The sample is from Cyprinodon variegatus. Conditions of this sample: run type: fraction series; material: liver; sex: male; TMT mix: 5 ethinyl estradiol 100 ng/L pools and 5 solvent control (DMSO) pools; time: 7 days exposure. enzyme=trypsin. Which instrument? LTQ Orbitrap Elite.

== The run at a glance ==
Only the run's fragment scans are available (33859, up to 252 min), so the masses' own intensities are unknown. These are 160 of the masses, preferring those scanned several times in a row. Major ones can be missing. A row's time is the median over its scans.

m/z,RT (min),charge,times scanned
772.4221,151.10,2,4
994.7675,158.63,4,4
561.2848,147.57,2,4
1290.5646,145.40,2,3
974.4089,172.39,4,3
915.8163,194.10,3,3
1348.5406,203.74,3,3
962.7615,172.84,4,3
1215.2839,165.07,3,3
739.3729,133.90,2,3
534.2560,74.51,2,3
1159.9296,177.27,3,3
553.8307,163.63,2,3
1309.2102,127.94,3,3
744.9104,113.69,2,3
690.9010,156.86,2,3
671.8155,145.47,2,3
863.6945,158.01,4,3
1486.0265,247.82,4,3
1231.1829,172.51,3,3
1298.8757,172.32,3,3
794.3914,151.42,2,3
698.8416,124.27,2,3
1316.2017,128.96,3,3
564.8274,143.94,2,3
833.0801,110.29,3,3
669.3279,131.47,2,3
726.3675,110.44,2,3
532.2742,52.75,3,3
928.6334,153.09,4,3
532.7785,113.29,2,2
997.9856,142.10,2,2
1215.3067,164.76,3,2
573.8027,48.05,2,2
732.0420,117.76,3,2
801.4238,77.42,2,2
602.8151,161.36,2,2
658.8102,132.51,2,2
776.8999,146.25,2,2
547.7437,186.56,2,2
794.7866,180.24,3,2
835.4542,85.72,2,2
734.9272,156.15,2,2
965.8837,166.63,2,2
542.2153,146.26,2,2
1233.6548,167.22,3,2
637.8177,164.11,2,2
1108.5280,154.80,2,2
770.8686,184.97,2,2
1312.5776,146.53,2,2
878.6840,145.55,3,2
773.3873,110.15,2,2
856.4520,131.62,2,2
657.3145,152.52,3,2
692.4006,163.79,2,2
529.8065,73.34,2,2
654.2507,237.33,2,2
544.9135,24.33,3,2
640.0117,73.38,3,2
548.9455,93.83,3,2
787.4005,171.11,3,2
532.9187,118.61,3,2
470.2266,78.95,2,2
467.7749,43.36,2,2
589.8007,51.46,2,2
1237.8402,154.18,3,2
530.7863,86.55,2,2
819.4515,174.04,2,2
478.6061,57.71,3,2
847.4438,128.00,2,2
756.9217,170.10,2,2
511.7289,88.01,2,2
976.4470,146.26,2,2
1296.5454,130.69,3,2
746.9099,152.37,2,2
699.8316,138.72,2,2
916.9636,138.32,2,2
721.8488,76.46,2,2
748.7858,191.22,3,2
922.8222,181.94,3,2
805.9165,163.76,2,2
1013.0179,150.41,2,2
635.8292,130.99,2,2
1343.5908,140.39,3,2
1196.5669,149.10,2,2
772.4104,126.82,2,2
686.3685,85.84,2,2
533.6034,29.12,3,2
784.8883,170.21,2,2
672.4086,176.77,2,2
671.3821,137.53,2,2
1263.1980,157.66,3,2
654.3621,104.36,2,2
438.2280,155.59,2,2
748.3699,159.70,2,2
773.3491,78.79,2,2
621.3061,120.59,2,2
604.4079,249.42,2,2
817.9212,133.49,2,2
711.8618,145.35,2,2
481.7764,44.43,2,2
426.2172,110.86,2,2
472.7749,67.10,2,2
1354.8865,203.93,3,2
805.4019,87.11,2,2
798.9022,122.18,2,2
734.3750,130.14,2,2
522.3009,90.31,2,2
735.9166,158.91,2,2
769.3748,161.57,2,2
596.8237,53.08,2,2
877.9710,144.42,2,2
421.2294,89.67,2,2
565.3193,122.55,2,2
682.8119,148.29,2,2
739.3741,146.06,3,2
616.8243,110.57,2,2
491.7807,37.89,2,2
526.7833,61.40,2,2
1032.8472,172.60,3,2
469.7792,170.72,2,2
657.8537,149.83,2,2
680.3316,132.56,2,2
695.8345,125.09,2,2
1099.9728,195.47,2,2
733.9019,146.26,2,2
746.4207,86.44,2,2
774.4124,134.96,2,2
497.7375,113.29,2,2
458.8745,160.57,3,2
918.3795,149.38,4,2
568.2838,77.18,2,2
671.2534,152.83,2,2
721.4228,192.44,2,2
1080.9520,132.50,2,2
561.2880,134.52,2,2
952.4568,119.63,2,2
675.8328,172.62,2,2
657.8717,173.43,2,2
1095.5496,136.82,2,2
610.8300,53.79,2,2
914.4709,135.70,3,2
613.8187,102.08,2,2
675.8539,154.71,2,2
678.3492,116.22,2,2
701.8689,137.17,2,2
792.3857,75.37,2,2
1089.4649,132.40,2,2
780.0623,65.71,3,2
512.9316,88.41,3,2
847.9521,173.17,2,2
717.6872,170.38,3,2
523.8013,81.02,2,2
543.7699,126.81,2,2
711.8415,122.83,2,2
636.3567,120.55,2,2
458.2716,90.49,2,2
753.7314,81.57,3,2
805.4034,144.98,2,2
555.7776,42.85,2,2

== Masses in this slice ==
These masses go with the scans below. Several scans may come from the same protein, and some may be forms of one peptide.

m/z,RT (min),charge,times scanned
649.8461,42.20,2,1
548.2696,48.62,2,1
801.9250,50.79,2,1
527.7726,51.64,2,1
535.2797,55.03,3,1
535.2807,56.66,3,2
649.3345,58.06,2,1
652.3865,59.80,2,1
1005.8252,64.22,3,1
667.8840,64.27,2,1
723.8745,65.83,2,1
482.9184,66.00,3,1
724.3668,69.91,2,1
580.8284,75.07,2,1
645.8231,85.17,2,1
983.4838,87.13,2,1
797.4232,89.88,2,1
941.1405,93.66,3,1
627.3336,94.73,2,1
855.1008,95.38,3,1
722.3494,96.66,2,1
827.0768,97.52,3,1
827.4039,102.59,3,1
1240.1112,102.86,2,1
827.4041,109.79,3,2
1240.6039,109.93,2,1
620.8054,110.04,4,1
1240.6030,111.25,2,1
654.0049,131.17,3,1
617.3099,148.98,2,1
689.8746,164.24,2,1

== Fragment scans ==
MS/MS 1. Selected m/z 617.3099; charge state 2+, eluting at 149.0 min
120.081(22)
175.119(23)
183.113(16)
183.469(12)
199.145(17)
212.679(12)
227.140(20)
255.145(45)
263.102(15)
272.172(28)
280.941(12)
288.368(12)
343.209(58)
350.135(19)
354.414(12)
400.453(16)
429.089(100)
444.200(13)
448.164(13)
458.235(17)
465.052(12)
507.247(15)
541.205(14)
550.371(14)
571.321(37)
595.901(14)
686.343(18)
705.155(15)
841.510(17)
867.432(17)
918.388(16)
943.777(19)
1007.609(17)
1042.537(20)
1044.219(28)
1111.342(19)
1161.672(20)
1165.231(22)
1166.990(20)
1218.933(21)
Assignments: 175.12: y1 +R, 272.17: y2 +P, 343.21: y3 +A, 458.24: y4 +D, 571.32: y5 +I, 686.34: y6 +D, 227.14: b2 +[Acetyl]-AL, 255.15: y2-NH3, 199.15: a2, 350.14: internal-SFD, 120.08: Imm-F
Top hit: [Acetyl]-ALSSFDIDAPR
How sure: almost certain
Other candidates: none
Source protein: Sidoreflexin (A0A3Q2EIB6)

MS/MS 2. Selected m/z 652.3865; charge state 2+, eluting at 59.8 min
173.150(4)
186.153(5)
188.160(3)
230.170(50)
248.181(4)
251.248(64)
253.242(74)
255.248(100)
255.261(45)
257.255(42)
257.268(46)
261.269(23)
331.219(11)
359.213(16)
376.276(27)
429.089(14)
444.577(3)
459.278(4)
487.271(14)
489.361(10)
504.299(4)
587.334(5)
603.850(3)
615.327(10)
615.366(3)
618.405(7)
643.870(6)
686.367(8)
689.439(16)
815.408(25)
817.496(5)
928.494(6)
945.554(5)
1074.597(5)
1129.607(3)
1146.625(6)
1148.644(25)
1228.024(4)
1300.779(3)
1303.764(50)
Assignments: 376.28: y1 +K[TMT6plex], 489.36: y2 +I, 618.41: y3 +E, 689.44: y4 +A, 817.50: y5 +Q, 945.55: y6 +Q, 359.21: b1 +[TMT6plex]-E, 487.27: b2 +Q, 615.33: b3 +Q, 686.37: b4 +A, 815.41: b5 +E, 928.49: b6 +I, 331.22: a1, 459.28: a2, 587.33: a3, 643.87: prec-NH3(2+), 1303.76: prec, 230.17: cleaved tag
Top hit: [TMT6plex]-EQQAEIK[TMT6plex]
How sure: highly likely
Other candidates: none
Source protein: Y-box binding protein 2 (A0A3Q2DPP5)

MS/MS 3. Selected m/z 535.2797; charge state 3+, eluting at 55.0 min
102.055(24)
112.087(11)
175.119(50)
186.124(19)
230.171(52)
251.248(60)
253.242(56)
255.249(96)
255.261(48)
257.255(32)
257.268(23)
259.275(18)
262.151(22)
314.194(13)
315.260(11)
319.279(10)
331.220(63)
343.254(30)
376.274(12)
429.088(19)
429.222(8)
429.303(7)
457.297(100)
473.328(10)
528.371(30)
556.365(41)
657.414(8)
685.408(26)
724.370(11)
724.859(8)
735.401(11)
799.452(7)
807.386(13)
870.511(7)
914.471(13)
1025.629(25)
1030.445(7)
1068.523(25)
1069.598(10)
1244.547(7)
Assignments: 175.12: y1 +R, 331.22: y2 +R, 343.25: b1 +[TMT6plex]-I, 457.30: b2 +N, 556.37: b3 +V, 685.41: b4 +E, 799.45: b5 +N, 314.19: y2-NH3, 429.22: y3-NH3, 1030.45: y8-H2O, 1244.55: y10-NH3, 315.26: a1, 429.30: a2, 528.37: a3, 657.41: a4, 102.06: Imm-E, 112.09: Imm-R-NH3, 230.17: cleaved tag
Top hit: [TMT6plex]-INVENTEEN[Deamidated]RR
How sure: almost certain
Other candidates: none
Source protein: Fructose-bisphosphate aldolase (A0A3Q2GRH8)

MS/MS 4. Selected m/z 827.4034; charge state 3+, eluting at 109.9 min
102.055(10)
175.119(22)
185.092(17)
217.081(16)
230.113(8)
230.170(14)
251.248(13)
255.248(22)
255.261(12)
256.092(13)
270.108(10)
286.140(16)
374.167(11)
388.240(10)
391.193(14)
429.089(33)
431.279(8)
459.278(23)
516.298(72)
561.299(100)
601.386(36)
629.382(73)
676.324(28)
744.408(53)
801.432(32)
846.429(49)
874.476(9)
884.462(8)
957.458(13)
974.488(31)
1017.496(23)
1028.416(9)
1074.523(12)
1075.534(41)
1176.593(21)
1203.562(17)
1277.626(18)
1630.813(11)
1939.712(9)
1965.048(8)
Assignments: 175.12: y1 +R, 391.19: y3 +SE, 561.30: y5 +GL, 676.32: y6 +D, 846.43: y8 +GL, 974.49: y9 +Q, 1075.53: y10 +T, 1176.59: y11 +T, 1277.63: y12 +T, 388.24: b2 +[TMT6plex]-GT, 459.28: b3 +A, 516.30: b4 +G, 629.38: b5 +L, 744.41: b6 +N[Deamidated], 801.43: b7 +G, 1017.50: b9 +TD, 1074.52: b10 +G, 1203.56: b11 +E, 374.17: y3-NH3, 957.46: y9-NH3, 884.46: b8-H2O, 431.28: a3, 601.39: a5, 217.08: internal-TD, 230.11: internal-TQ, 286.14: internal-GLN[Deamidated], 102.06: Imm-E, 230.17: cleaved tag
Top hit: [TMT6plex]-GTAGLN[Deamidated]GTDGETTTQGLDGLSER
How sure: almost certain
Other candidates: none
Source protein: Fructose-bisphosphate aldolase (A0A3Q2GRH8)

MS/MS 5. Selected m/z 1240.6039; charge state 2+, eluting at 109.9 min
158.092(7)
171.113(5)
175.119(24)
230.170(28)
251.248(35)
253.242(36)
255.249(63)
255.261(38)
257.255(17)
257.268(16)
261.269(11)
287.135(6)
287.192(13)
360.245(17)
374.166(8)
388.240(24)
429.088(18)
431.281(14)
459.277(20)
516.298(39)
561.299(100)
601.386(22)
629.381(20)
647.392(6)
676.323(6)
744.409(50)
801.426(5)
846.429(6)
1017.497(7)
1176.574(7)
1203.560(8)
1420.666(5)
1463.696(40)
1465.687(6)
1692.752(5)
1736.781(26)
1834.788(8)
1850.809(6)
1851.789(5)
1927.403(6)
The same neutral mass as scan 4, in a different charge state and at about the same time. Shared peaks include scan 4's b7, b9, b11, y1, y5, y6, y8 and y11.
Assignments: 175.12: y1 +R, 561.30: y5, 676.32: y6 +D, 846.43: y8 +GL, 1176.57: y11 +TTQ, 1463.70: y14 +GET, 1736.78: y17 +GTD, 1851.79: y18 +N[Deamidated], 287.19: b1 +[TMT6plex]-G, 388.24: b2 +T, 459.28: b3 +A, 516.30: b4 +G, 629.38: b5 +L, 744.41: b6 +N[Deamidated], 801.43: b7 +G, 1017.50: b9 +TD, 1203.56: b11 +GE, 158.09: y1-NH3, 287.14: y2-NH3, 374.17: y3-NH3, 1834.79: y18-NH3, 360.25: a2, 431.28: a3, 601.39: a5, 171.11: internal-GL, 230.17: cleaved tag
Top hit: [TMT6plex]-GTAGLN[Deamidated]GTDGETTTQGLDGLSER
How sure: almost certain
Other candidates: none
Source protein: Fructose-bisphosphate aldolase (A0A3Q2GRH8)

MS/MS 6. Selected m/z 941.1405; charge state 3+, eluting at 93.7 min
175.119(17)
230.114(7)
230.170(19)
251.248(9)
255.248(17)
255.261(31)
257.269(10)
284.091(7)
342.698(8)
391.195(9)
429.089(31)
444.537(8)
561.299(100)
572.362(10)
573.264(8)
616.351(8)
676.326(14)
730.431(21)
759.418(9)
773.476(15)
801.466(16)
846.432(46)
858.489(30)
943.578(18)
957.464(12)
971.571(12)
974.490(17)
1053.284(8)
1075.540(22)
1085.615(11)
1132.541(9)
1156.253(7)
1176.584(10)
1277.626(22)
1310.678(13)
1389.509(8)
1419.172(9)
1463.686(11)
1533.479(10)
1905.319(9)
Relative to scan 5, this peptide measures about 341.21 Da heavier. Shared peaks include that scan's y1, y5, y6, y8, y11 and y14. Moved by the same mass: scan 5's b6 to 1085.62 (b9 here).
Assignments: 175.12: y1 +R, 391.20: y3 +SE, 561.30: y5 +GL, 676.33: y6 +D, 846.43: y8 +GL, 974.49: y9 +Q, 1075.54: y10 +T, 1176.58: y11 +T, 1277.63: y12 +T, 1463.69: y14 +GE, 572.36: b3 +VDK[TMT6plex], 730.43: b5 +GT, 801.47: b6 +A, 858.49: b7 +G, 971.57: b8 +L, 1085.62: b9 +N, 957.46: y9-NH3, 773.48: a6, 943.58: a8, 230.11: internal-TQ, 230.17: cleaved tag
Top hit: VDK[TMT6plex]GTAGLNGTDGETTTQGLDGLSER
How sure: almost certain
Other candidates: none
Source protein: Fructose-bisphosphate aldolase (A0A3Q2GRH8)

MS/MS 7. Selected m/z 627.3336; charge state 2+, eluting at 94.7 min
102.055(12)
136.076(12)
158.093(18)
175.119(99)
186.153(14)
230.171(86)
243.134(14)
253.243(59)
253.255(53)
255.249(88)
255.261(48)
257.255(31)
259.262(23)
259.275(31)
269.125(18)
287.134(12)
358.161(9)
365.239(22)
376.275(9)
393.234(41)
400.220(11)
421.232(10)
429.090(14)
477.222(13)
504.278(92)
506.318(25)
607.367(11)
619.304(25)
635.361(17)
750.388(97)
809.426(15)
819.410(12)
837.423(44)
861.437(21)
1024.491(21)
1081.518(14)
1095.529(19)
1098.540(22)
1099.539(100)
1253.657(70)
Assignments: 175.12: y1 +R, 504.28: y4 +SLE, 619.30: y5 +D, 861.44: y7 +LE, 393.23: b1 +[TMT6plex]-Y, 506.32: b2 +L, 635.36: b3 +E, 750.39: b4 +D, 837.42: b5 +S, 158.09: y1-NH3, 287.13: y2-NH3, 400.22: y3-NH3, 819.41: b5-H2O, 365.24: a1, 607.37: a3, 809.43: a5, 1253.66: prec, 243.13: internal-LE, 358.16: internal-LED, 102.06: Imm-E, 136.08: Imm-Y, 230.17: cleaved tag
Top hit: [TMT6plex]-YLEDSLER
How sure: almost certain
Other candidates: none
Source protein: pancreatic elastase (A0A3Q2E4F6)

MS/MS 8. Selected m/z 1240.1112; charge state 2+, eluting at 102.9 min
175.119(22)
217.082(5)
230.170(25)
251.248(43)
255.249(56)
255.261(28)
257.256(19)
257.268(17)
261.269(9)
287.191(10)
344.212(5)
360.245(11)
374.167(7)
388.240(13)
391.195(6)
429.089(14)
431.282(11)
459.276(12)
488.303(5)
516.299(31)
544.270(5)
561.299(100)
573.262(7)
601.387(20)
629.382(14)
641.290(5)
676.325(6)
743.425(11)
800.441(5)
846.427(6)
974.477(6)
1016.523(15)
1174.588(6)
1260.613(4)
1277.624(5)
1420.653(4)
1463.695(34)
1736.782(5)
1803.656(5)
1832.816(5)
Relative to scan 4, this peptide measures about 0.98 Da lighter. The peaks in common include that scan's b4, b5, y1, y3, y5, y6, y8 and y12. Moved by the same mass: that scan's b6 to 743.43, b7 to 800.44, b9 to 1016.52.
Assignments: 175.12: y1 +R, 391.20: y3 +SE, 561.30: y5 +GL, 676.33: y6 +D, 846.43: y8 +GL, 1277.62: y12, 1463.70: y14 +GE, 1736.78: y17 +GTD, 287.19: b1 +[TMT6plex]-G, 388.24: b2 +T, 459.28: b3 +A, 516.30: b4 +G, 629.38: b5 +L, 743.43: b6 +N, 800.44: b7 +G, 1016.52: b9 +TD, 374.17: y3-NH3, 544.27: y5-NH3, 1260.61: y12-NH3, 1832.82: y18-H2O, 360.25: a2, 431.28: a3, 488.30: a4, 601.39: a5, 217.08: internal-TD, 230.17: cleaved tag
Top hit: [TMT6plex]-GTAGLNGTDGETTTQGLDGLSER
How sure: almost certain
Other candidates: none
Source protein: Fructose-bisphosphate aldolase (A0A3Q2GRH8)

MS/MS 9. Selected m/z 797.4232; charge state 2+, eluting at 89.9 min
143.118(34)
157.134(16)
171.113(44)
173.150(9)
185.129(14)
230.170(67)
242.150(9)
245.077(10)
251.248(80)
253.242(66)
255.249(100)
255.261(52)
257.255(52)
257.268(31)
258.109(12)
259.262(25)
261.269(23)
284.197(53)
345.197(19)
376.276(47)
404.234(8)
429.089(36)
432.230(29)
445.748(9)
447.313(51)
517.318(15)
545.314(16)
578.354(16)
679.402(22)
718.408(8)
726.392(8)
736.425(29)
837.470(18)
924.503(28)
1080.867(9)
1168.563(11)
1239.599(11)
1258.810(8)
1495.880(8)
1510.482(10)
Assignments: 376.28: y1 +K[TMT6plex], 447.31: y2 +A, 578.35: y3 +M, 679.40: y4 +T, 736.43: y5 +G, 837.47: y6 +T, 924.50: y7 +S, 1168.56: y9 +DE, 1239.60: y10 +A, 171.11: b2 +GI, 284.20: b3 +L, 718.41: y5-H2O, 143.12: a2, 258.11: internal-AAD, 230.17: cleaved tag
Top hit: GILAADESTGTMAK[TMT6plex]
How sure: almost certain
Other candidates: none
Source protein: Fructose-bisphosphate aldolase (A0A3Q2GRH8)

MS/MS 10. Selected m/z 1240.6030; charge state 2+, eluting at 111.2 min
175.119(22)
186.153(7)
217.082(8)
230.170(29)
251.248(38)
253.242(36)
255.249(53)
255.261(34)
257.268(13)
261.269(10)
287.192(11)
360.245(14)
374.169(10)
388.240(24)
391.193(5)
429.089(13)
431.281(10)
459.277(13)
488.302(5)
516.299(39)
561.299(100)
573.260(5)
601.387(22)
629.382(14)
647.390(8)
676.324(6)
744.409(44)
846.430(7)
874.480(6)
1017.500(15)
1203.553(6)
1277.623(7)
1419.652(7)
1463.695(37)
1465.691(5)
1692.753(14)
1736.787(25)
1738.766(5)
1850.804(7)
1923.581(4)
The same precursor as scan 5. The peaks in common include that scan's b6, b9, y1, y5, y6, y8, y14 and y17.
Assignments: 175.12: y1 +R, 391.19: y3 +SE, 561.30: y5 +GL, 676.32: y6 +D, 846.43: y8 +GL, 1277.62: y12, 1463.70: y14 +GE, 1736.79: y17 +GTD, 287.19: b1 +[TMT6plex]-G, 388.24: b2 +T, 459.28: b3 +A, 516.30: b4 +G, 629.38: b5 +L, 744.41: b6 +N[Deamidated], 1017.50: b9 +GTD, 374.17: y3-NH3, 360.25: a2, 431.28: a3, 488.30: a4, 601.39: a5, 217.08: internal-TD, 230.17: cleaved tag
Top hit: [TMT6plex]-GTAGLN[Deamidated]GTDGETTTQGLDGLSER
How sure: almost certain
Other candidates: none
Source protein: Fructose-bisphosphate aldolase (A0A3Q2GRH8)

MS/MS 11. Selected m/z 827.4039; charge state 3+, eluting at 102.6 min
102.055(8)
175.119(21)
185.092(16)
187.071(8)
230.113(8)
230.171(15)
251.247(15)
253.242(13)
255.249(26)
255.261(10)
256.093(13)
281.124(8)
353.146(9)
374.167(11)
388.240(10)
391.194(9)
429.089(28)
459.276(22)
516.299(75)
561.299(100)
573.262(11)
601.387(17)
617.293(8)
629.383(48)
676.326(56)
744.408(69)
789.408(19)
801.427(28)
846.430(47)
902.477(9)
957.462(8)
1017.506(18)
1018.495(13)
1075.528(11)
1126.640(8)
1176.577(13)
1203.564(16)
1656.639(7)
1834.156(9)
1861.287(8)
The same precursor as scan 4, but 7 min earlier. Shared peaks include scan 4's b11, y1, y3, y5, y6, y8, y10 and y11.
Assignments: 175.12: y1 +R, 391.19: y3 +SE, 561.30: y5 +GL, 676.33: y6 +D, 789.41: y7 +L, 846.43: y8 +G, 1075.53: y10 +TQ, 1176.58: y11 +T, 388.24: b2 +[TMT6plex]-GT, 459.28: b3 +A, 516.30: b4 +G, 629.38: b5 +L, 744.41: b6 +N[Deamidated], 801.43: b7 +G, 902.48: b8 +T, 1017.51: b9 +D, 1203.56: b11 +GE, 374.17: y3-NH3, 957.46: y9-NH3, 601.39: a5, 187.07: internal-GE, 230.11: internal-TQ, 102.06: Imm-E, 230.17: cleaved tag
Top hit: [TMT6plex]-GTAGLN[Deamidated]GTDGETTTQGLDGLSER
How sure: almost certain
Other candidates: none
Source protein: Fructose-bisphosphate aldolase (A0A3Q2GRH8)

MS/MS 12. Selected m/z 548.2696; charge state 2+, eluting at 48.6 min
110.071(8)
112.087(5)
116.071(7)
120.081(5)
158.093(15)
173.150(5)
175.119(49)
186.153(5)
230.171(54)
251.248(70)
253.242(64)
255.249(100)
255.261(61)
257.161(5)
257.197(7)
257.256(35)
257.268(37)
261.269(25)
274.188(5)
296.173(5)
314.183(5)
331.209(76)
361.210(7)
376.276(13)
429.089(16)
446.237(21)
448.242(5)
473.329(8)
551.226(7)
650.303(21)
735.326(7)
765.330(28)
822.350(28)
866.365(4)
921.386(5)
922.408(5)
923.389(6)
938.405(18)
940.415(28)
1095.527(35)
Assignments: 175.12: y1 +R, 274.19: y2 +V, 331.21: y3 +G, 446.24: y4 +D, 735.33: y7 +SSD, 361.21: b1 +[TMT6plex]-M, 448.24: b2 +S, 650.30: b4 +SD, 765.33: b5 +D, 822.35: b6 +G, 158.09: y1-NH3, 257.16: y2-NH3, 314.18: y3-NH3, 1095.53: prec, 112.09: Imm-R-NH3, 230.17: cleaved tag
Top hit: [TMT6plex]-MSSDDGVR
How sure: almost certain
Other candidates: none
Source protein: Syntrophin alpha 1 (A0A3Q2FEF8)

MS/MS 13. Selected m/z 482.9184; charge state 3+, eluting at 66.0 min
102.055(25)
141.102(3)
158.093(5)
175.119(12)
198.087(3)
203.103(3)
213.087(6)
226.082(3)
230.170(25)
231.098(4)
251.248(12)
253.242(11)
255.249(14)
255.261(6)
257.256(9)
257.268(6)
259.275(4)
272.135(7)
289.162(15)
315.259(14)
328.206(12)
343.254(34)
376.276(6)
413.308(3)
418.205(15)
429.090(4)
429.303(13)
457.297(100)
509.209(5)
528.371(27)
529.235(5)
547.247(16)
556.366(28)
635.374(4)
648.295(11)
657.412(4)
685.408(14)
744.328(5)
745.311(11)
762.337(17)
Compared with scan 3, this peptide measures about 157.08 Da lighter. Recurring here: scan 3's b1, b2, b3, b4 and y1.
Assignments: 175.12: y1 +R, 289.16: y2 +N, 418.21: y3 +E, 547.25: y4 +E, 648.30: y5 +T, 762.34: y6 +N, 343.25: b1 +[TMT6plex]-I, 457.30: b2 +N, 556.37: b3 +V, 685.41: b4 +E, 158.09: y1-NH3, 272.14: y2-NH3, 529.24: y4-H2O, 744.33: y6-H2O, 745.31: y6-NH3, 315.26: a1, 429.30: a2, 528.37: a3, 657.41: a4, 203.10: internal-TE-CO, 213.09: internal-TE-H2O, 231.10: internal-TE, 102.06: Imm-E, 230.17: cleaved tag
Top hit: [TMT6plex]-INVENTEENR
How sure: almost certain
Other candidates: none
Source protein: Fructose-bisphosphate aldolase (A0A3Q2GRH8)

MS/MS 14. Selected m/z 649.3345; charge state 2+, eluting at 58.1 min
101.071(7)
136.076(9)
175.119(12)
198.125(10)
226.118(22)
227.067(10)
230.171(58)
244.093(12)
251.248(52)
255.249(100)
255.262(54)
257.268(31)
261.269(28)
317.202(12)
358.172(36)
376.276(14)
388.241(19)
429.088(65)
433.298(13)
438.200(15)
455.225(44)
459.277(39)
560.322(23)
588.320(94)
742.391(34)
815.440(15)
Assignments: 358.17: y3 +PQN, 455.23: y4 +P, 317.20: b1 +[TMT6plex]-S, 388.24: b2 +A, 459.28: b3 +A, 588.32: b4 +E, 742.39: b6 +PG, 244.09: y2-NH3, 438.20: y4-NH3, 560.32: a4, 101.07: Imm-Q, 230.17: cleaved tag
Top hit: [TMT6plex]-SAAEPGTPPQN
How sure: almost certain
Other candidates: none
Source protein: Y-box binding protein 2 (A0A3Q2DPP5)

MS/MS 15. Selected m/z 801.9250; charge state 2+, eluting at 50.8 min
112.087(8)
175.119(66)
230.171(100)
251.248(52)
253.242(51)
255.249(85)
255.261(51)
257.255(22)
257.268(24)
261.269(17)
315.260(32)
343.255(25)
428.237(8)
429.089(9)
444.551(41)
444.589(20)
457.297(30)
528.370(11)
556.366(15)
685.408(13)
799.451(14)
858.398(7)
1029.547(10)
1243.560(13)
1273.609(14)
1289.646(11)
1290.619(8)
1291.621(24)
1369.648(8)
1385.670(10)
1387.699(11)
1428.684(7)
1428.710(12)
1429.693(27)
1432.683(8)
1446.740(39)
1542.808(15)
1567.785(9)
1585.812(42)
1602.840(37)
Against scan 3, the neutral mass is about 0.98 Da lighter. Shared peaks include scan 3's b1, b2, b3, b4, b5 and y1.
Assignments: 175.12: y1 +R, 343.26: b1 +[TMT6plex]-I, 457.30: b2 +N, 556.37: b3 +V, 685.41: b4 +E, 799.45: b5 +N, 1029.55: b7 +TE, 428.24: y3-NH3, 1243.56: y10-NH3, 315.26: a1, 528.37: a3, 1602.84: prec, 112.09: Imm-R-NH3, 230.17: cleaved tag
Top hit: [TMT6plex]-INVENTEENRR
How sure: almost certain
Other candidates: none
Source protein: Fructose-bisphosphate aldolase (A0A3Q2GRH8)

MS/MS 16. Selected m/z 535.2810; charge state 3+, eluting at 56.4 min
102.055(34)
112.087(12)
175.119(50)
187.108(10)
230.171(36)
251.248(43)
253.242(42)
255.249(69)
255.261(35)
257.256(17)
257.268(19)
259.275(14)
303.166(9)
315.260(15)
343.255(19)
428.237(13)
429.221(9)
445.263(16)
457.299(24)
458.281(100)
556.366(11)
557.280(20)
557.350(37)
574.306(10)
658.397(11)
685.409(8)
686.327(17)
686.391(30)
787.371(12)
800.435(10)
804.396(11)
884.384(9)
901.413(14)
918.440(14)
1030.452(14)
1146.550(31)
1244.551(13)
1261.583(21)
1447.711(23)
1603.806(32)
Relative to scan 15, the neutral mass is about 0.99 Da heavier. Shared peaks include that scan's b1 and y1. Moved by the same mass: scan 15's b2 to 458.28, b3 to 557.35, b4 to 686.39, b5 to 800.44.
Assignments: 175.12: y1 +R, 445.26: y3 +NR, 574.31: y4 +E, 804.40: y6 +TE, 918.44: y7 +N, 1146.55: y9 +VE, 1261.58: y10 +N[Deamidated], 343.26: b1 +[TMT6plex]-I, 458.28: b2 +N[Deamidated], 557.35: b3 +V, 686.39: b4 +E, 800.44: b5 +N, 428.24: y3-NH3, 557.28: y4-NH3, 686.33: y5-NH3, 787.37: y6-NH3, 901.41: y7-NH3, 1030.45: y8-NH3, 1244.55: y10-NH3, 315.26: a1, 658.40: a4, 102.06: Imm-E, 112.09: Imm-R-NH3, 230.17: cleaved tag
Top hit: [TMT6plex]-IN[Deamidated]VENTEENRR
How sure: almost certain
Other candidates: none
Source protein: Fructose-bisphosphate aldolase (A0A3Q2GRH8)

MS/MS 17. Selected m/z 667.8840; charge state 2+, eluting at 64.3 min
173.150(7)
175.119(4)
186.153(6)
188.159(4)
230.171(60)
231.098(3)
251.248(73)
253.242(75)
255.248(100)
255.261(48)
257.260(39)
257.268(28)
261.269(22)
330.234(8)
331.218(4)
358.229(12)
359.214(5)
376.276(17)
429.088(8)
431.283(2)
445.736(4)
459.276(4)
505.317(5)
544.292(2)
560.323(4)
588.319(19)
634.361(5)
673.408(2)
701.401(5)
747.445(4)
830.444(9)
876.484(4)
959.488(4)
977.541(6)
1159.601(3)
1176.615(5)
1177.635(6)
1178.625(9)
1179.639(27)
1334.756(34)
Assignments: 376.28: y1 +K[TMT6plex], 505.32: y2 +E, 634.36: y3 +E, 747.45: y4 +I, 876.48: y5 +E, 977.54: y6 +T, 358.23: b1 +[TMT6plex]-Q, 459.28: b2 +T, 588.32: b3 +E, 701.40: b4 +I, 830.44: b5 +E, 959.49: b6 +E, 330.23: a1, 431.28: a2, 560.32: a3, 673.41: a4, 1334.76: prec, 230.17: cleaved tag
Top hit: [TMT6plex]-QTEIEEK[TMT6plex]
How sure: almost certain
Other candidates: none
Source protein: Palm2 and akap2 fusion (A0A3Q2GKH9)

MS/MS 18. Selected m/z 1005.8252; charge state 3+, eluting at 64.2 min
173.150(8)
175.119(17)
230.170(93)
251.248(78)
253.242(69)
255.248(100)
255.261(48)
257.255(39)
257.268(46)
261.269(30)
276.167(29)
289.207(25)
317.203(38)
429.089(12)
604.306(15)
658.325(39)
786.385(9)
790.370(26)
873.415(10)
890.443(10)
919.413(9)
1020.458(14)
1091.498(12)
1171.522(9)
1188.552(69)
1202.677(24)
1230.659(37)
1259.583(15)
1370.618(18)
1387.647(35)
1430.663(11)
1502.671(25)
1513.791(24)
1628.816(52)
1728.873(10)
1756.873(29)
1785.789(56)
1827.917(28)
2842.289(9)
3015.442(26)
Assignments: 175.12: y1 +R, 276.17: y2 +T, 604.31: y5 +QAE, 790.37: y7 +GE, 919.41: y8 +E, 1020.46: y9 +T, 1091.50: y10 +A, 1188.55: y11 +P, 1259.58: y12 +A, 1387.65: y13 +Q, 1502.67: y14 +D, 1785.79: y17 +PAD, 317.20: b1 +[TMT6plex]-S, 658.33: b4 +PED, 786.39: b5 +Q, 873.42: b6 +S, 1513.79: b10, 1628.82: b11 +D, 1756.87: b12 +Q, 1827.92: b13 +A, 1171.52: y11-NH3, 1370.62: y13-NH3, 289.21: a1, 1728.87: a12, 3015.44: prec, 230.17: cleaved tag
Top hit: [TMT6plex]-SPEDQSK[TMT6plex]PADDQAPATEGEQAETR
How sure: almost certain
Other candidates: none
Source protein: Y-box binding protein 2 (A0A3Q2DPP5)

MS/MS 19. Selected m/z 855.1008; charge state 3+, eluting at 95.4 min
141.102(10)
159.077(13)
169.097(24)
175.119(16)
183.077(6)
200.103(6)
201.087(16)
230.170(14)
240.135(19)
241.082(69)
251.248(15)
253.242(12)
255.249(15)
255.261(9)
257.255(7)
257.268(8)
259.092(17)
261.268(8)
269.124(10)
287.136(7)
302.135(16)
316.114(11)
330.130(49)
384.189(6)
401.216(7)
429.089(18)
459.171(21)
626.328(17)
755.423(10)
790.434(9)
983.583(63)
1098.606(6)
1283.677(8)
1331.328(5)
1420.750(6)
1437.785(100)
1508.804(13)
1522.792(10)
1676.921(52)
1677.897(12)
Assignments: 175.12: y1 +R, 401.22: y3 +PE, 626.33: y5 +PQ, 983.58: y6 +K[TMT6plex], 1098.61: y7 +D, 1437.79: y10 +PLE, 1508.80: y11 +A, 790.43: y12(2+) +A, 1676.92: y13 +P, 259.09: b2 +[Acetyl]-TD, 330.13: b3 +A, 459.17: b4 +E, 287.14: y2-NH3, 384.19: y3-NH3, 1420.75: y10-NH3, 241.08: b2-H2O, 302.14: a3, 141.10: internal-AP-CO, 159.08: internal-SA, 169.10: internal-AP, 183.08: internal-AE-H2O, 200.10: internal-AQ, 201.09: internal-AE, 240.14: internal-AAP, 316.11: internal-DAE, 230.17: cleaved tag
Top hit: [Acetyl]-TDAEAQSAAPAAPLEDK[TMT6plex]PQPER
How sure: almost certain
Other candidates: none
Source protein: Y-box binding protein 2 (A0A3Q2DPP5)

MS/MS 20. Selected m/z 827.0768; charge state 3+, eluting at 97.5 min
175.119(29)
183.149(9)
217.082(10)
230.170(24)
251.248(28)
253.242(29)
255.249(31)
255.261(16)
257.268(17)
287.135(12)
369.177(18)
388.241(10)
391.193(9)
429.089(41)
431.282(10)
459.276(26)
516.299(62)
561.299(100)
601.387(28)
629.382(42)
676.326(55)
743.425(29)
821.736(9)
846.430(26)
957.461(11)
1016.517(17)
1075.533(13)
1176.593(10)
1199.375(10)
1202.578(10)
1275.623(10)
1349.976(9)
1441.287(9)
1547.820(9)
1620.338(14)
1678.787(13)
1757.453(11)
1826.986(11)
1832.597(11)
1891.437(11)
The same neutral mass as scan 8, at another charge, but 5 min earlier. Shared peaks include that scan's b5, b6, b9, y1, y3, y5, y6 and y8.
Assignments: 175.12: y1 +R, 391.19: y3 +SE, 561.30: y5 +GL, 676.33: y6 +D, 846.43: y8 +GL, 1075.53: y10 +TQ, 1176.59: y11 +T, 388.24: b2 +[TMT6plex]-GT, 459.28: b3 +A, 516.30: b4 +G, 629.38: b5 +L, 743.43: b6 +N, 1016.52: b9 +GTD, 1202.58: b11 +GE, 287.14: y2-NH3, 957.46: y9-NH3, 431.28: a3, 601.39: a5, 217.08: internal-TD, 230.17: cleaved tag
Top hit: [TMT6plex]-GTAGLNGTDGETTTQGLDGLSER
How sure: almost certain
Other candidates: none
Source protein: Fructose-bisphosphate aldolase (A0A3Q2GRH8)

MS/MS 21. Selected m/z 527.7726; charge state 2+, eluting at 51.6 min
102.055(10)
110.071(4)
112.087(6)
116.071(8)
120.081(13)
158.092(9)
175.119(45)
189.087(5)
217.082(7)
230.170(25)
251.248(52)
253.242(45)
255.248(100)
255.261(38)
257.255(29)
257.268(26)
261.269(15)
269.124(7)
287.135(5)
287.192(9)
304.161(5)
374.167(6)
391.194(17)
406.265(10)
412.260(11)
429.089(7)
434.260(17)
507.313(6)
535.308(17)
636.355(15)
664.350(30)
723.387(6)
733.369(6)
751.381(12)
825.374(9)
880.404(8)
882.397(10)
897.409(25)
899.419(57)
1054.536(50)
Assignments: 175.12: y1 +R, 304.16: y2 +E, 391.19: y3 +S, 287.19: b1 +[TMT6plex]-G, 434.26: b2 +F, 535.31: b3 +T, 664.35: b4 +E, 751.38: b5 +S, 158.09: y1-NH3, 287.14: y2-NH3, 374.17: y3-NH3, 733.37: b5-H2O, 406.27: a2, 507.31: a3, 636.36: a4, 723.39: a5, 1054.54: prec, 102.06: Imm-E, 112.09: Imm-R-NH3, 120.08: Imm-F, 230.17: cleaved tag
Top hit: [TMT6plex]-GFTESER
How sure: almost certain
Other candidates: none
Source protein: Basic leucine zipper and W2 domains 1a (A0A3Q2DK10)

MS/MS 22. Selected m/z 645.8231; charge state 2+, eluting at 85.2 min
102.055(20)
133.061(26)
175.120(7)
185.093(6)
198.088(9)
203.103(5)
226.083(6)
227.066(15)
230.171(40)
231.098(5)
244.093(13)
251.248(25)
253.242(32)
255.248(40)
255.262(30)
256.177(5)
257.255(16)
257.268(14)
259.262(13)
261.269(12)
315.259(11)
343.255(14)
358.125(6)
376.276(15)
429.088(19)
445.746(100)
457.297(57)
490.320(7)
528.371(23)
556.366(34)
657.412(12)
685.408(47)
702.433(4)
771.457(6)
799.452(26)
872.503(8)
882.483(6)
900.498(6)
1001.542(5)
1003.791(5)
Compared with scan 13, the neutral mass is about 156.10 Da lighter. The peaks in common include scan 13's b1, b2, b3 and b4. Shifted by that mass: that scan's y2 to 133.06 (y1 here).
Assignments: 133.06: y1 +N, 343.26: b1 +[TMT6plex]-I, 457.30: b2 +N, 556.37: b3 +V, 685.41: b4 +E, 799.45: b5 +N, 900.50: b6 +T, 244.09: y2-H2O, 882.48: b6-H2O, 315.26: a1, 528.37: a3, 657.41: a4, 771.46: a5, 872.50: a6, 102.06: Imm-E, 230.17: cleaved tag
Top hit: [TMT6plex]-INVENTEEN
How sure: almost certain
Other candidates: none
Source protein: Fructose-bisphosphate aldolase (A0A3Q2GRH8)

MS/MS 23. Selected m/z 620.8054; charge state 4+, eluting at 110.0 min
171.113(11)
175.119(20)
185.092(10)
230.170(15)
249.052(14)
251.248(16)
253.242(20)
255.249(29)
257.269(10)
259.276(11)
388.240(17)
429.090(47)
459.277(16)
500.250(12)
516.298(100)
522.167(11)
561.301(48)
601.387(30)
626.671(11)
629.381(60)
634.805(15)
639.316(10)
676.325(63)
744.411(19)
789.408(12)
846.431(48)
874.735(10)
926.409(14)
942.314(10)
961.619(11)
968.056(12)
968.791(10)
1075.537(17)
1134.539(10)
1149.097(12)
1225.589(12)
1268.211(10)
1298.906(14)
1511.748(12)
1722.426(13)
Same neutral mass as scan 5, in a different charge state and at about the same time. Recurring here: that scan's b3, b4, b5, b6, y1, y5, y6 and y8.
Assignments: 175.12: y1 +R, 561.30: y5, 676.33: y6 +D, 789.41: y7 +L, 846.43: y8 +G, 1075.54: y10 +TQ, 639.32: y12(2+) +TT, 926.41: y18(2+), 388.24: b2 +[TMT6plex]-GT, 459.28: b3 +A, 516.30: b4 +G, 629.38: b5 +L, 744.41: b6 +N[Deamidated], 601.39: a5, 171.11: internal-GL, 230.17: cleaved tag
Top hit: [TMT6plex]-GTAGLN[Deamidated]GTDGETTTQGLDGLSER
How sure: highly likely
Other candidates: none
Source protein: Fructose-bisphosphate aldolase (A0A3Q2GRH8)

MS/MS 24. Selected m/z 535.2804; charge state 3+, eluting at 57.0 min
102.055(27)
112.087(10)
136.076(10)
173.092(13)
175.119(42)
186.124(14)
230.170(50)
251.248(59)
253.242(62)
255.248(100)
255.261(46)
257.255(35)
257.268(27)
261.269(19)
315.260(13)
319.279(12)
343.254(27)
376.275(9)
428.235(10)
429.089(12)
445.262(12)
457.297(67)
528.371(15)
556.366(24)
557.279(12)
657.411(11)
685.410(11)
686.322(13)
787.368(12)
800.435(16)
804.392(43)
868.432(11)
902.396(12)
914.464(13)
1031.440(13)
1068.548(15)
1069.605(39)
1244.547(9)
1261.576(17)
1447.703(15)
The same precursor as scan 16. A modification may sit on another residue here, which would move the fragments between the two sites. Recurring here: scan 16's b1, b5, y1, y3, y6 and y10.
Assignments: 175.12: y1 +R, 445.26: y3 +NR, 804.39: y6 +TEE, 1261.58: y10, 343.25: b1 +[TMT6plex]-I, 457.30: b2 +N, 556.37: b3 +V, 685.41: b4 +E, 800.44: b5 +N[Deamidated], 428.24: y3-NH3, 557.28: y4-NH3, 686.32: y5-NH3, 787.37: y6-NH3, 902.40: y7-NH3, 1031.44: y8-NH3, 1244.55: y10-NH3, 315.26: a1, 528.37: a3, 657.41: a4, 102.06: Imm-E, 112.09: Imm-R-NH3, 230.17: cleaved tag
Top hit: [TMT6plex]-INVEN[Deamidated]TEENRR
How sure: almost certain
Other candidates: none
Source protein: Fructose-bisphosphate aldolase (A0A3Q2GRH8)

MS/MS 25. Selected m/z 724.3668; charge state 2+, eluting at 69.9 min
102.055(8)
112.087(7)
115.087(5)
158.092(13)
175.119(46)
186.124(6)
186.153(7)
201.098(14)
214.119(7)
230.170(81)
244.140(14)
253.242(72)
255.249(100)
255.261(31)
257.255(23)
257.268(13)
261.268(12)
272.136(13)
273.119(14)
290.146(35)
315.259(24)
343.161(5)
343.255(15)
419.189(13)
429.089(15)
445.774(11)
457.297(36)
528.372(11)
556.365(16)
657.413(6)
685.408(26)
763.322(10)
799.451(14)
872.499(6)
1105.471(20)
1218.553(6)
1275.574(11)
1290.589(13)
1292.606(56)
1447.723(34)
Relative to scan 13, this peptide measures about 0.99 Da heavier. Shared peaks include scan 13's b1, b2, b3, b4 and y1. Shifted by that mass: that scan's y2 to 290.15, y3 to 419.19, y6 to 763.32.
Assignments: 175.12: y1 +R, 290.15: y2 +N[Deamidated], 419.19: y3 +E, 763.32: y6 +NTE, 1105.47: y9 +NVE, 343.26: b1 +[TMT6plex]-I, 457.30: b2 +N, 556.37: b3 +V, 685.41: b4 +E, 799.45: b5 +N, 158.09: y1-NH3, 272.14: y2-H2O, 273.12: y2-NH3, 315.26: a1, 528.37: a3, 657.41: a4, 1447.72: prec, 343.16: internal-NVE, 102.06: Imm-E, 112.09: Imm-R-NH3, 230.17: cleaved tag
Top hit: [TMT6plex]-INVENTEEN[Deamidated]R
How sure: almost certain
Other candidates: none
Source protein: Fructose-bisphosphate aldolase (A0A3Q2GRH8)

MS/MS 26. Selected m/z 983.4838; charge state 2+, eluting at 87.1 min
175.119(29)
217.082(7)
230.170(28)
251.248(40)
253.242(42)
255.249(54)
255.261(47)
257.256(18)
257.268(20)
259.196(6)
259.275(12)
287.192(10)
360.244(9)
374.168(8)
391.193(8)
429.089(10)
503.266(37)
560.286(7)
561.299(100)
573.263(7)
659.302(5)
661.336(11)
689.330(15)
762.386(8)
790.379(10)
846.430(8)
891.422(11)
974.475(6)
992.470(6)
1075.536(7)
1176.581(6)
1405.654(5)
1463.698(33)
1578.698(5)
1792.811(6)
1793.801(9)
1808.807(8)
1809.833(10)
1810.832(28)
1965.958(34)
Against scan 8, the neutral mass is about 513.25 Da lighter. Shared peaks include scan 8's b1, y1, y3, y5, y8 and y14. Moved by the same mass: that scan's b9 to 503.27 (b3 here).
Assignments: 175.12: y1 +R, 391.19: y3 +SE, 561.30: y5 +GL, 846.43: y8 +GLD, 1075.54: y10 +TQ, 1176.58: y11 +T, 1463.70: y14 +GET, 287.19: b1 +[TMT6plex]-G, 503.27: b3 +TD, 560.29: b4 +G, 689.33: b5 +E, 790.38: b6 +T, 891.42: b7 +T, 992.47: b8 +T, 1405.65: b12, 374.17: y3-NH3, 659.30: y6-NH3, 259.20: a1, 360.24: a2, 661.34: a5, 762.39: a6, 1965.96: prec, 217.08: internal-TD, 230.17: cleaved tag
Top hit: [TMT6plex]-GTDGETTTQGLDGLSER
How sure: almost certain
Other candidates: none
Source protein: Fructose-bisphosphate aldolase (A0A3Q2GRH8)

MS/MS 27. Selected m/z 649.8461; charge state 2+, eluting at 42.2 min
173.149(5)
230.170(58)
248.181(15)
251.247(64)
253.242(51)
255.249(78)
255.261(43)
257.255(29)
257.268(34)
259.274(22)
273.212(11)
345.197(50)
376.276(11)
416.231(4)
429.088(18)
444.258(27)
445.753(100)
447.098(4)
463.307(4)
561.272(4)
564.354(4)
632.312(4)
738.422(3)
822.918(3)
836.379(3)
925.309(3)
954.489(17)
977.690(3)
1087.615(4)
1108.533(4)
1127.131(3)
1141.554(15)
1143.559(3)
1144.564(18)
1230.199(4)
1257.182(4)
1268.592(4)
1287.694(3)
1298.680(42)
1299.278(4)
Assignments: 376.28: y1 +K[TMT6plex], 463.31: y2 +S, 564.35: y3 +T, 738.42: y5 +SS, 954.49: y7 +SE, 345.20: b1 +[TMT6plex]-N[Deamidated], 561.27: b3 +SE, 836.38: b6 +SST, 1298.68: prec, 230.17: cleaved tag
Top hit: [TMT6plex]-N[Deamidated]SESSTSK[TMT6plex]
How sure: more likely than not
Other candidates: none
Source protein: Y-box binding protein 2 (A0A3Q2DPP5), if the peptide is right

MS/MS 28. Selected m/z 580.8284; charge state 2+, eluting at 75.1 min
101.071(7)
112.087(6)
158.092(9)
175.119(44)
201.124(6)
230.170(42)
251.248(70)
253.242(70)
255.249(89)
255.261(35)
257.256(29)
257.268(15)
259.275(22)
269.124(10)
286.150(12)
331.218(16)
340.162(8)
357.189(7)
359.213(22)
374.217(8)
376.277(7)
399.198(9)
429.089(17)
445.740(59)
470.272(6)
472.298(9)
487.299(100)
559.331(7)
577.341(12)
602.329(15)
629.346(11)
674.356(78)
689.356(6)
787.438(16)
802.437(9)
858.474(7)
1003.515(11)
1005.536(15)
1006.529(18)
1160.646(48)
Assignments: 175.12: y1 +R, 374.22: y3 +AQ, 487.30: y4 +I, 602.33: y5 +D, 689.36: y6 +S, 802.44: y7 +L, 359.21: b1 +[TMT6plex]-E, 472.30: b2 +L, 559.33: b3 +S, 674.36: b4 +D, 787.44: b5 +I, 858.47: b6 +A, 158.09: y1-NH3, 286.15: y2-NH3, 357.19: y3-NH3, 470.27: y4-NH3, 331.22: a1, 1160.65: prec, 101.07: Imm-Q, 112.09: Imm-R-NH3, 230.17: cleaved tag
Top hit: [TMT6plex]-ELSDIAQR
How sure: almost certain
Other candidates: none
Source protein: Fructose-bisphosphate aldolase (A0A3Q2GRH8)

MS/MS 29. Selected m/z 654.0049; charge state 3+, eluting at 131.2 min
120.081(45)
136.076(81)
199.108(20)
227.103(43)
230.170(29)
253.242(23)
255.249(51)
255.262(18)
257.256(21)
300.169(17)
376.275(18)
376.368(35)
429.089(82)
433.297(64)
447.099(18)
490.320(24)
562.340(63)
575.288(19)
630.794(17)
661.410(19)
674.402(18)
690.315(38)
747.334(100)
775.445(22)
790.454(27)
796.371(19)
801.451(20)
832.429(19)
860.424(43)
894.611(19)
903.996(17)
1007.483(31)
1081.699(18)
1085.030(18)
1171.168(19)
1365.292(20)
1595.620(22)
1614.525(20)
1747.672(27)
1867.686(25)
Assignments: 376.28: y1 +K[TMT6plex], 433.30: y2 +G, 562.34: y3 +E, 661.41: y4 +V, 790.45: y5 +E, 575.29: b3 +[TMT6plex]-ESE, 690.32: b4 +N[Deamidated], 747.33: b5 +G, 860.42: b6 +I, 1007.48: b7 +F, 832.43: a6, 120.08: Imm-F, 136.08: Imm-Y, 230.17: cleaved tag
Top hit: [TMT6plex]-ESEN[Deamidated]GIFYEVEGK[TMT6plex]
How sure: almost certain
Other candidates: none
Source protein: Translationally-controlled tumor protein homolog (A0A3Q2D464)

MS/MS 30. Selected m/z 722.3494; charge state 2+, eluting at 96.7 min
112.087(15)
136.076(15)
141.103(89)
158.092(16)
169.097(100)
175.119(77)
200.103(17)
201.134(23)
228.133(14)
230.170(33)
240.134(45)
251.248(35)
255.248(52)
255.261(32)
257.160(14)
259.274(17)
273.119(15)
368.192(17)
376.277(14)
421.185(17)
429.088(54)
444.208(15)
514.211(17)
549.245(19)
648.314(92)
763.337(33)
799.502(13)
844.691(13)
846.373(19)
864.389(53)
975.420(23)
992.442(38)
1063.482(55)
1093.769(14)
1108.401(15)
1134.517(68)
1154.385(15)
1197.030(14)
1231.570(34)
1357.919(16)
Assignments: 175.12: y1 +R, 421.19: y3 +MD, 549.25: y4 +Q, 648.31: y5 +V, 763.34: y6 +D, 864.39: y7 +T, 992.44: y8 +Q, 1063.48: y9 +A, 1134.52: y10 +A, 1231.57: y11 +P, 158.09: y1-NH3, 273.12: y2-NH3, 846.37: y7-H2O, 975.42: y8-NH3, 141.10: internal-PA-CO, 169.10: internal-PA, 200.10: internal-AQ, 228.13: internal-VQ, 240.13: internal-PAA, 368.19: internal-PAAQ, 444.21: internal-QTDV, 112.09: Imm-R-NH3
Top hit: [Acetyl]-AVPAAQTDVQMDR
How sure: almost certain
Other candidates: none
Source protein: Eukaryotic translation initiation factor 4E family member 3 (A0A3Q2EGU1)

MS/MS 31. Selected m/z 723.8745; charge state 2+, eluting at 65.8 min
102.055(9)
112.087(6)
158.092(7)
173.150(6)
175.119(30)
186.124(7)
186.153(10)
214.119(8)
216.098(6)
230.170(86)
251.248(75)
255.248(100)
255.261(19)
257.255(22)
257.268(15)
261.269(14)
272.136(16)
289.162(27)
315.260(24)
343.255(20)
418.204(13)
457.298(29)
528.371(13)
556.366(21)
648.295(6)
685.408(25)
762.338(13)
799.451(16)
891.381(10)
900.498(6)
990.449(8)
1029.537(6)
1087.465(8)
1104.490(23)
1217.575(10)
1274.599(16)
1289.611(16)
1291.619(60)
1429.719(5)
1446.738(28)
Same neutral mass as scan 13, at another charge and at about the same time. Recurring here: scan 13's b2, b3, b4, y1, y2, y3, y5 and y6.
Assignments: 175.12: y1 +R, 289.16: y2 +N, 418.20: y3 +E, 648.30: y5 +TE, 762.34: y6 +N, 891.38: y7 +E, 990.45: y8 +V, 1104.49: y9 +N, 343.26: b1 +[TMT6plex]-I, 457.30: b2 +N, 556.37: b3 +V, 685.41: b4 +E, 799.45: b5 +N, 900.50: b6 +T, 1029.54: b7 +E, 158.09: y1-NH3, 272.14: y2-NH3, 1087.47: y9-NH3, 315.26: a1, 528.37: a3, 1446.74: prec, 102.06: Imm-E, 112.09: Imm-R-NH3, 230.17: cleaved tag
Top hit: [TMT6plex]-INVENTEENR
How sure: almost certain
Other candidates: none
Source protein: Fructose-bisphosphate aldolase (A0A3Q2GRH8)

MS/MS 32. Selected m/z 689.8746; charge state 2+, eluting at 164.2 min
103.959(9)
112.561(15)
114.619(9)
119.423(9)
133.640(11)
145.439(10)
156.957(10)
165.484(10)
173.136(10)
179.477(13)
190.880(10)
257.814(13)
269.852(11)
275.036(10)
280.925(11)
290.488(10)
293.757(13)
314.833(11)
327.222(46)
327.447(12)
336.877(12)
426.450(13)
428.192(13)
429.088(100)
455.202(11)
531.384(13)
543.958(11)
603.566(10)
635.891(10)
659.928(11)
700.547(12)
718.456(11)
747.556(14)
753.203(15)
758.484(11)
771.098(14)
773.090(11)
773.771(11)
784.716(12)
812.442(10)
Assignments: none made
Top hit: unassigned

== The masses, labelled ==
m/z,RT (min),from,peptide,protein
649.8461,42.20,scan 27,[TMT6plex]-N[Deamidated]SESSTSK[TMT6plex] (uncertain),"Y-box binding protein 2 (A0A3Q2DPP5), if the peptide is right"
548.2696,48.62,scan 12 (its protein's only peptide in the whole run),[TMT6plex]-MSSDDGVR,Syntrophin alpha 1 (A0A3Q2FEF8) (rests on one peptide)
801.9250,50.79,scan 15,[TMT6plex]-INVENTEENRR,Fructose-bisphosphate aldolase (A0A3Q2GRH8)
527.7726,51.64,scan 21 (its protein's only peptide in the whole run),[TMT6plex]-GFTESER,Basic leucine zipper and W2 domains 1a (A0A3Q2DK10) (rests on one peptide)
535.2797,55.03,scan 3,[TMT6plex]-INVENTEEN[Deamidated]RR,Fructose-bisphosphate aldolase (A0A3Q2GRH8)
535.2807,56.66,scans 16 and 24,[TMT6plex]-INVEN[Deamidated]TEENRR,Fructose-bisphosphate aldolase (A0A3Q2GRH8)
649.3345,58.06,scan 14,[TMT6plex]-SAAEPGTPPQN,Y-box binding protein 2 (A0A3Q2DPP5)
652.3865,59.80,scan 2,[TMT6plex]-EQQAEIK[TMT6plex],Y-box binding protein 2 (A0A3Q2DPP5)
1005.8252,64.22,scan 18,[TMT6plex]-SPEDQSK[TMT6plex]PADDQAPATEGEQAETR,Y-box binding protein 2 (A0A3Q2DPP5)
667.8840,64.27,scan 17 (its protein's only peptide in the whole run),[TMT6plex]-QTEIEEK[TMT6plex],Palm2 and akap2 fusion (A0A3Q2GKH9) (rests on one peptide)
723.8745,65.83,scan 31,[TMT6plex]-INVENTEENR,Fructose-bisphosphate aldolase (A0A3Q2GRH8)
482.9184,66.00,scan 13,[TMT6plex]-INVENTEENR,Fructose-bisphosphate aldolase (A0A3Q2GRH8)
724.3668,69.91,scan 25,[TMT6plex]-INVENTEEN[Deamidated]R,Fructose-bisphosphate aldolase (A0A3Q2GRH8)
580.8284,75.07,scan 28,[TMT6plex]-ELSDIAQR,Fructose-bisphosphate aldolase (A0A3Q2GRH8)
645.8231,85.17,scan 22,[TMT6plex]-INVENTEEN,Fructose-bisphosphate aldolase (A0A3Q2GRH8)
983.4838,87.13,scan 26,[TMT6plex]-GTDGETTTQGLDGLSER,Fructose-bisphosphate aldolase (A0A3Q2GRH8)
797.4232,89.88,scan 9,GILAADESTGTMAK[TMT6plex],Fructose-bisphosphate aldolase (A0A3Q2GRH8)
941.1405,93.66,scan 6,VDK[TMT6plex]GTAGLNGTDGETTTQGLDGLSER,Fructose-bisphosphate aldolase (A0A3Q2GRH8)
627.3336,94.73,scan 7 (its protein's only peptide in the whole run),[TMT6plex]-YLEDSLER,pancreatic elastase (A0A3Q2E4F6) (rests on one peptide)
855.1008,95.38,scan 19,[Acetyl]-TDAEAQSAAPAAPLEDK[TMT6plex]PQPER,Y-box binding protein 2 (A0A3Q2DPP5)
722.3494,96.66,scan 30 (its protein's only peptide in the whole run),[Acetyl]-AVPAAQTDVQMDR,Eukaryotic translation initiation factor 4E family member 3 (A0A3Q2EGU1) (rests on one peptide)
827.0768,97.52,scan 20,[TMT6plex]-GTAGLNGTDGETTTQGLDGLSER,Fructose-bisphosphate aldolase (A0A3Q2GRH8)
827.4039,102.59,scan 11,[TMT6plex]-GTAGLN[Deamidated]GTDGETTTQGLDGLSER,Fructose-bisphosphate aldolase (A0A3Q2GRH8)
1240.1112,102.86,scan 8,[TMT6plex]-GTAGLNGTDGETTTQGLDGLSER,Fructose-bisphosphate aldolase (A0A3Q2GRH8)
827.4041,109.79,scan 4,[TMT6plex]-GTAGLN[Deamidated]GTDGETTTQGLDGLSER,Fructose-bisphosphate aldolase (A0A3Q2GRH8)
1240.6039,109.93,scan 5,[TMT6plex]-GTAGLN[Deamidated]GTDGETTTQGLDGLSER,Fructose-bisphosphate aldolase (A0A3Q2GRH8)
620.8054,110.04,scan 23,[TMT6plex]-GTAGLN[Deamidated]GTDGETTTQGLDGLSER,Fructose-bisphosphate aldolase (A0A3Q2GRH8)
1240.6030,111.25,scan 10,[TMT6plex]-GTAGLN[Deamidated]GTDGETTTQGLDGLSER,Fructose-bisphosphate aldolase (A0A3Q2GRH8)
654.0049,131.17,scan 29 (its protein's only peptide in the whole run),[TMT6plex]-ESEN[Deamidated]GIFYEVEGK[TMT6plex],Translationally-controlled tumor protein homolog (A0A3Q2D464) (rests on one peptide)
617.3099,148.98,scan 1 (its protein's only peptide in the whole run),[Acetyl]-ALSSFDIDAPR,Sidoreflexin (A0A3Q2EIB6) (rests on one peptide)
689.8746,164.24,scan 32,unknown,-

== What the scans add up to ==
- Scans 2, 14, 18 and 19: 4 peptides of Y-box binding protein 2 (A0A3Q2DPP5). These scans cover residues 2-23, 124-147, 223-229 and 276-286 of its 331 residues. Scan 27 may belong here too.
- Scans 3, 4, 5, 6, 8, 9, 10, 11, 13, 15, 16, 20, 22, 23, 24, 25, 26, 28 and 31: 8 peptides of Fructose-bisphosphate aldolase (A0A3Q2GRH8). These scans cover residues 15-22, 29-42, 47-57 and 109-134 of its 364 residues.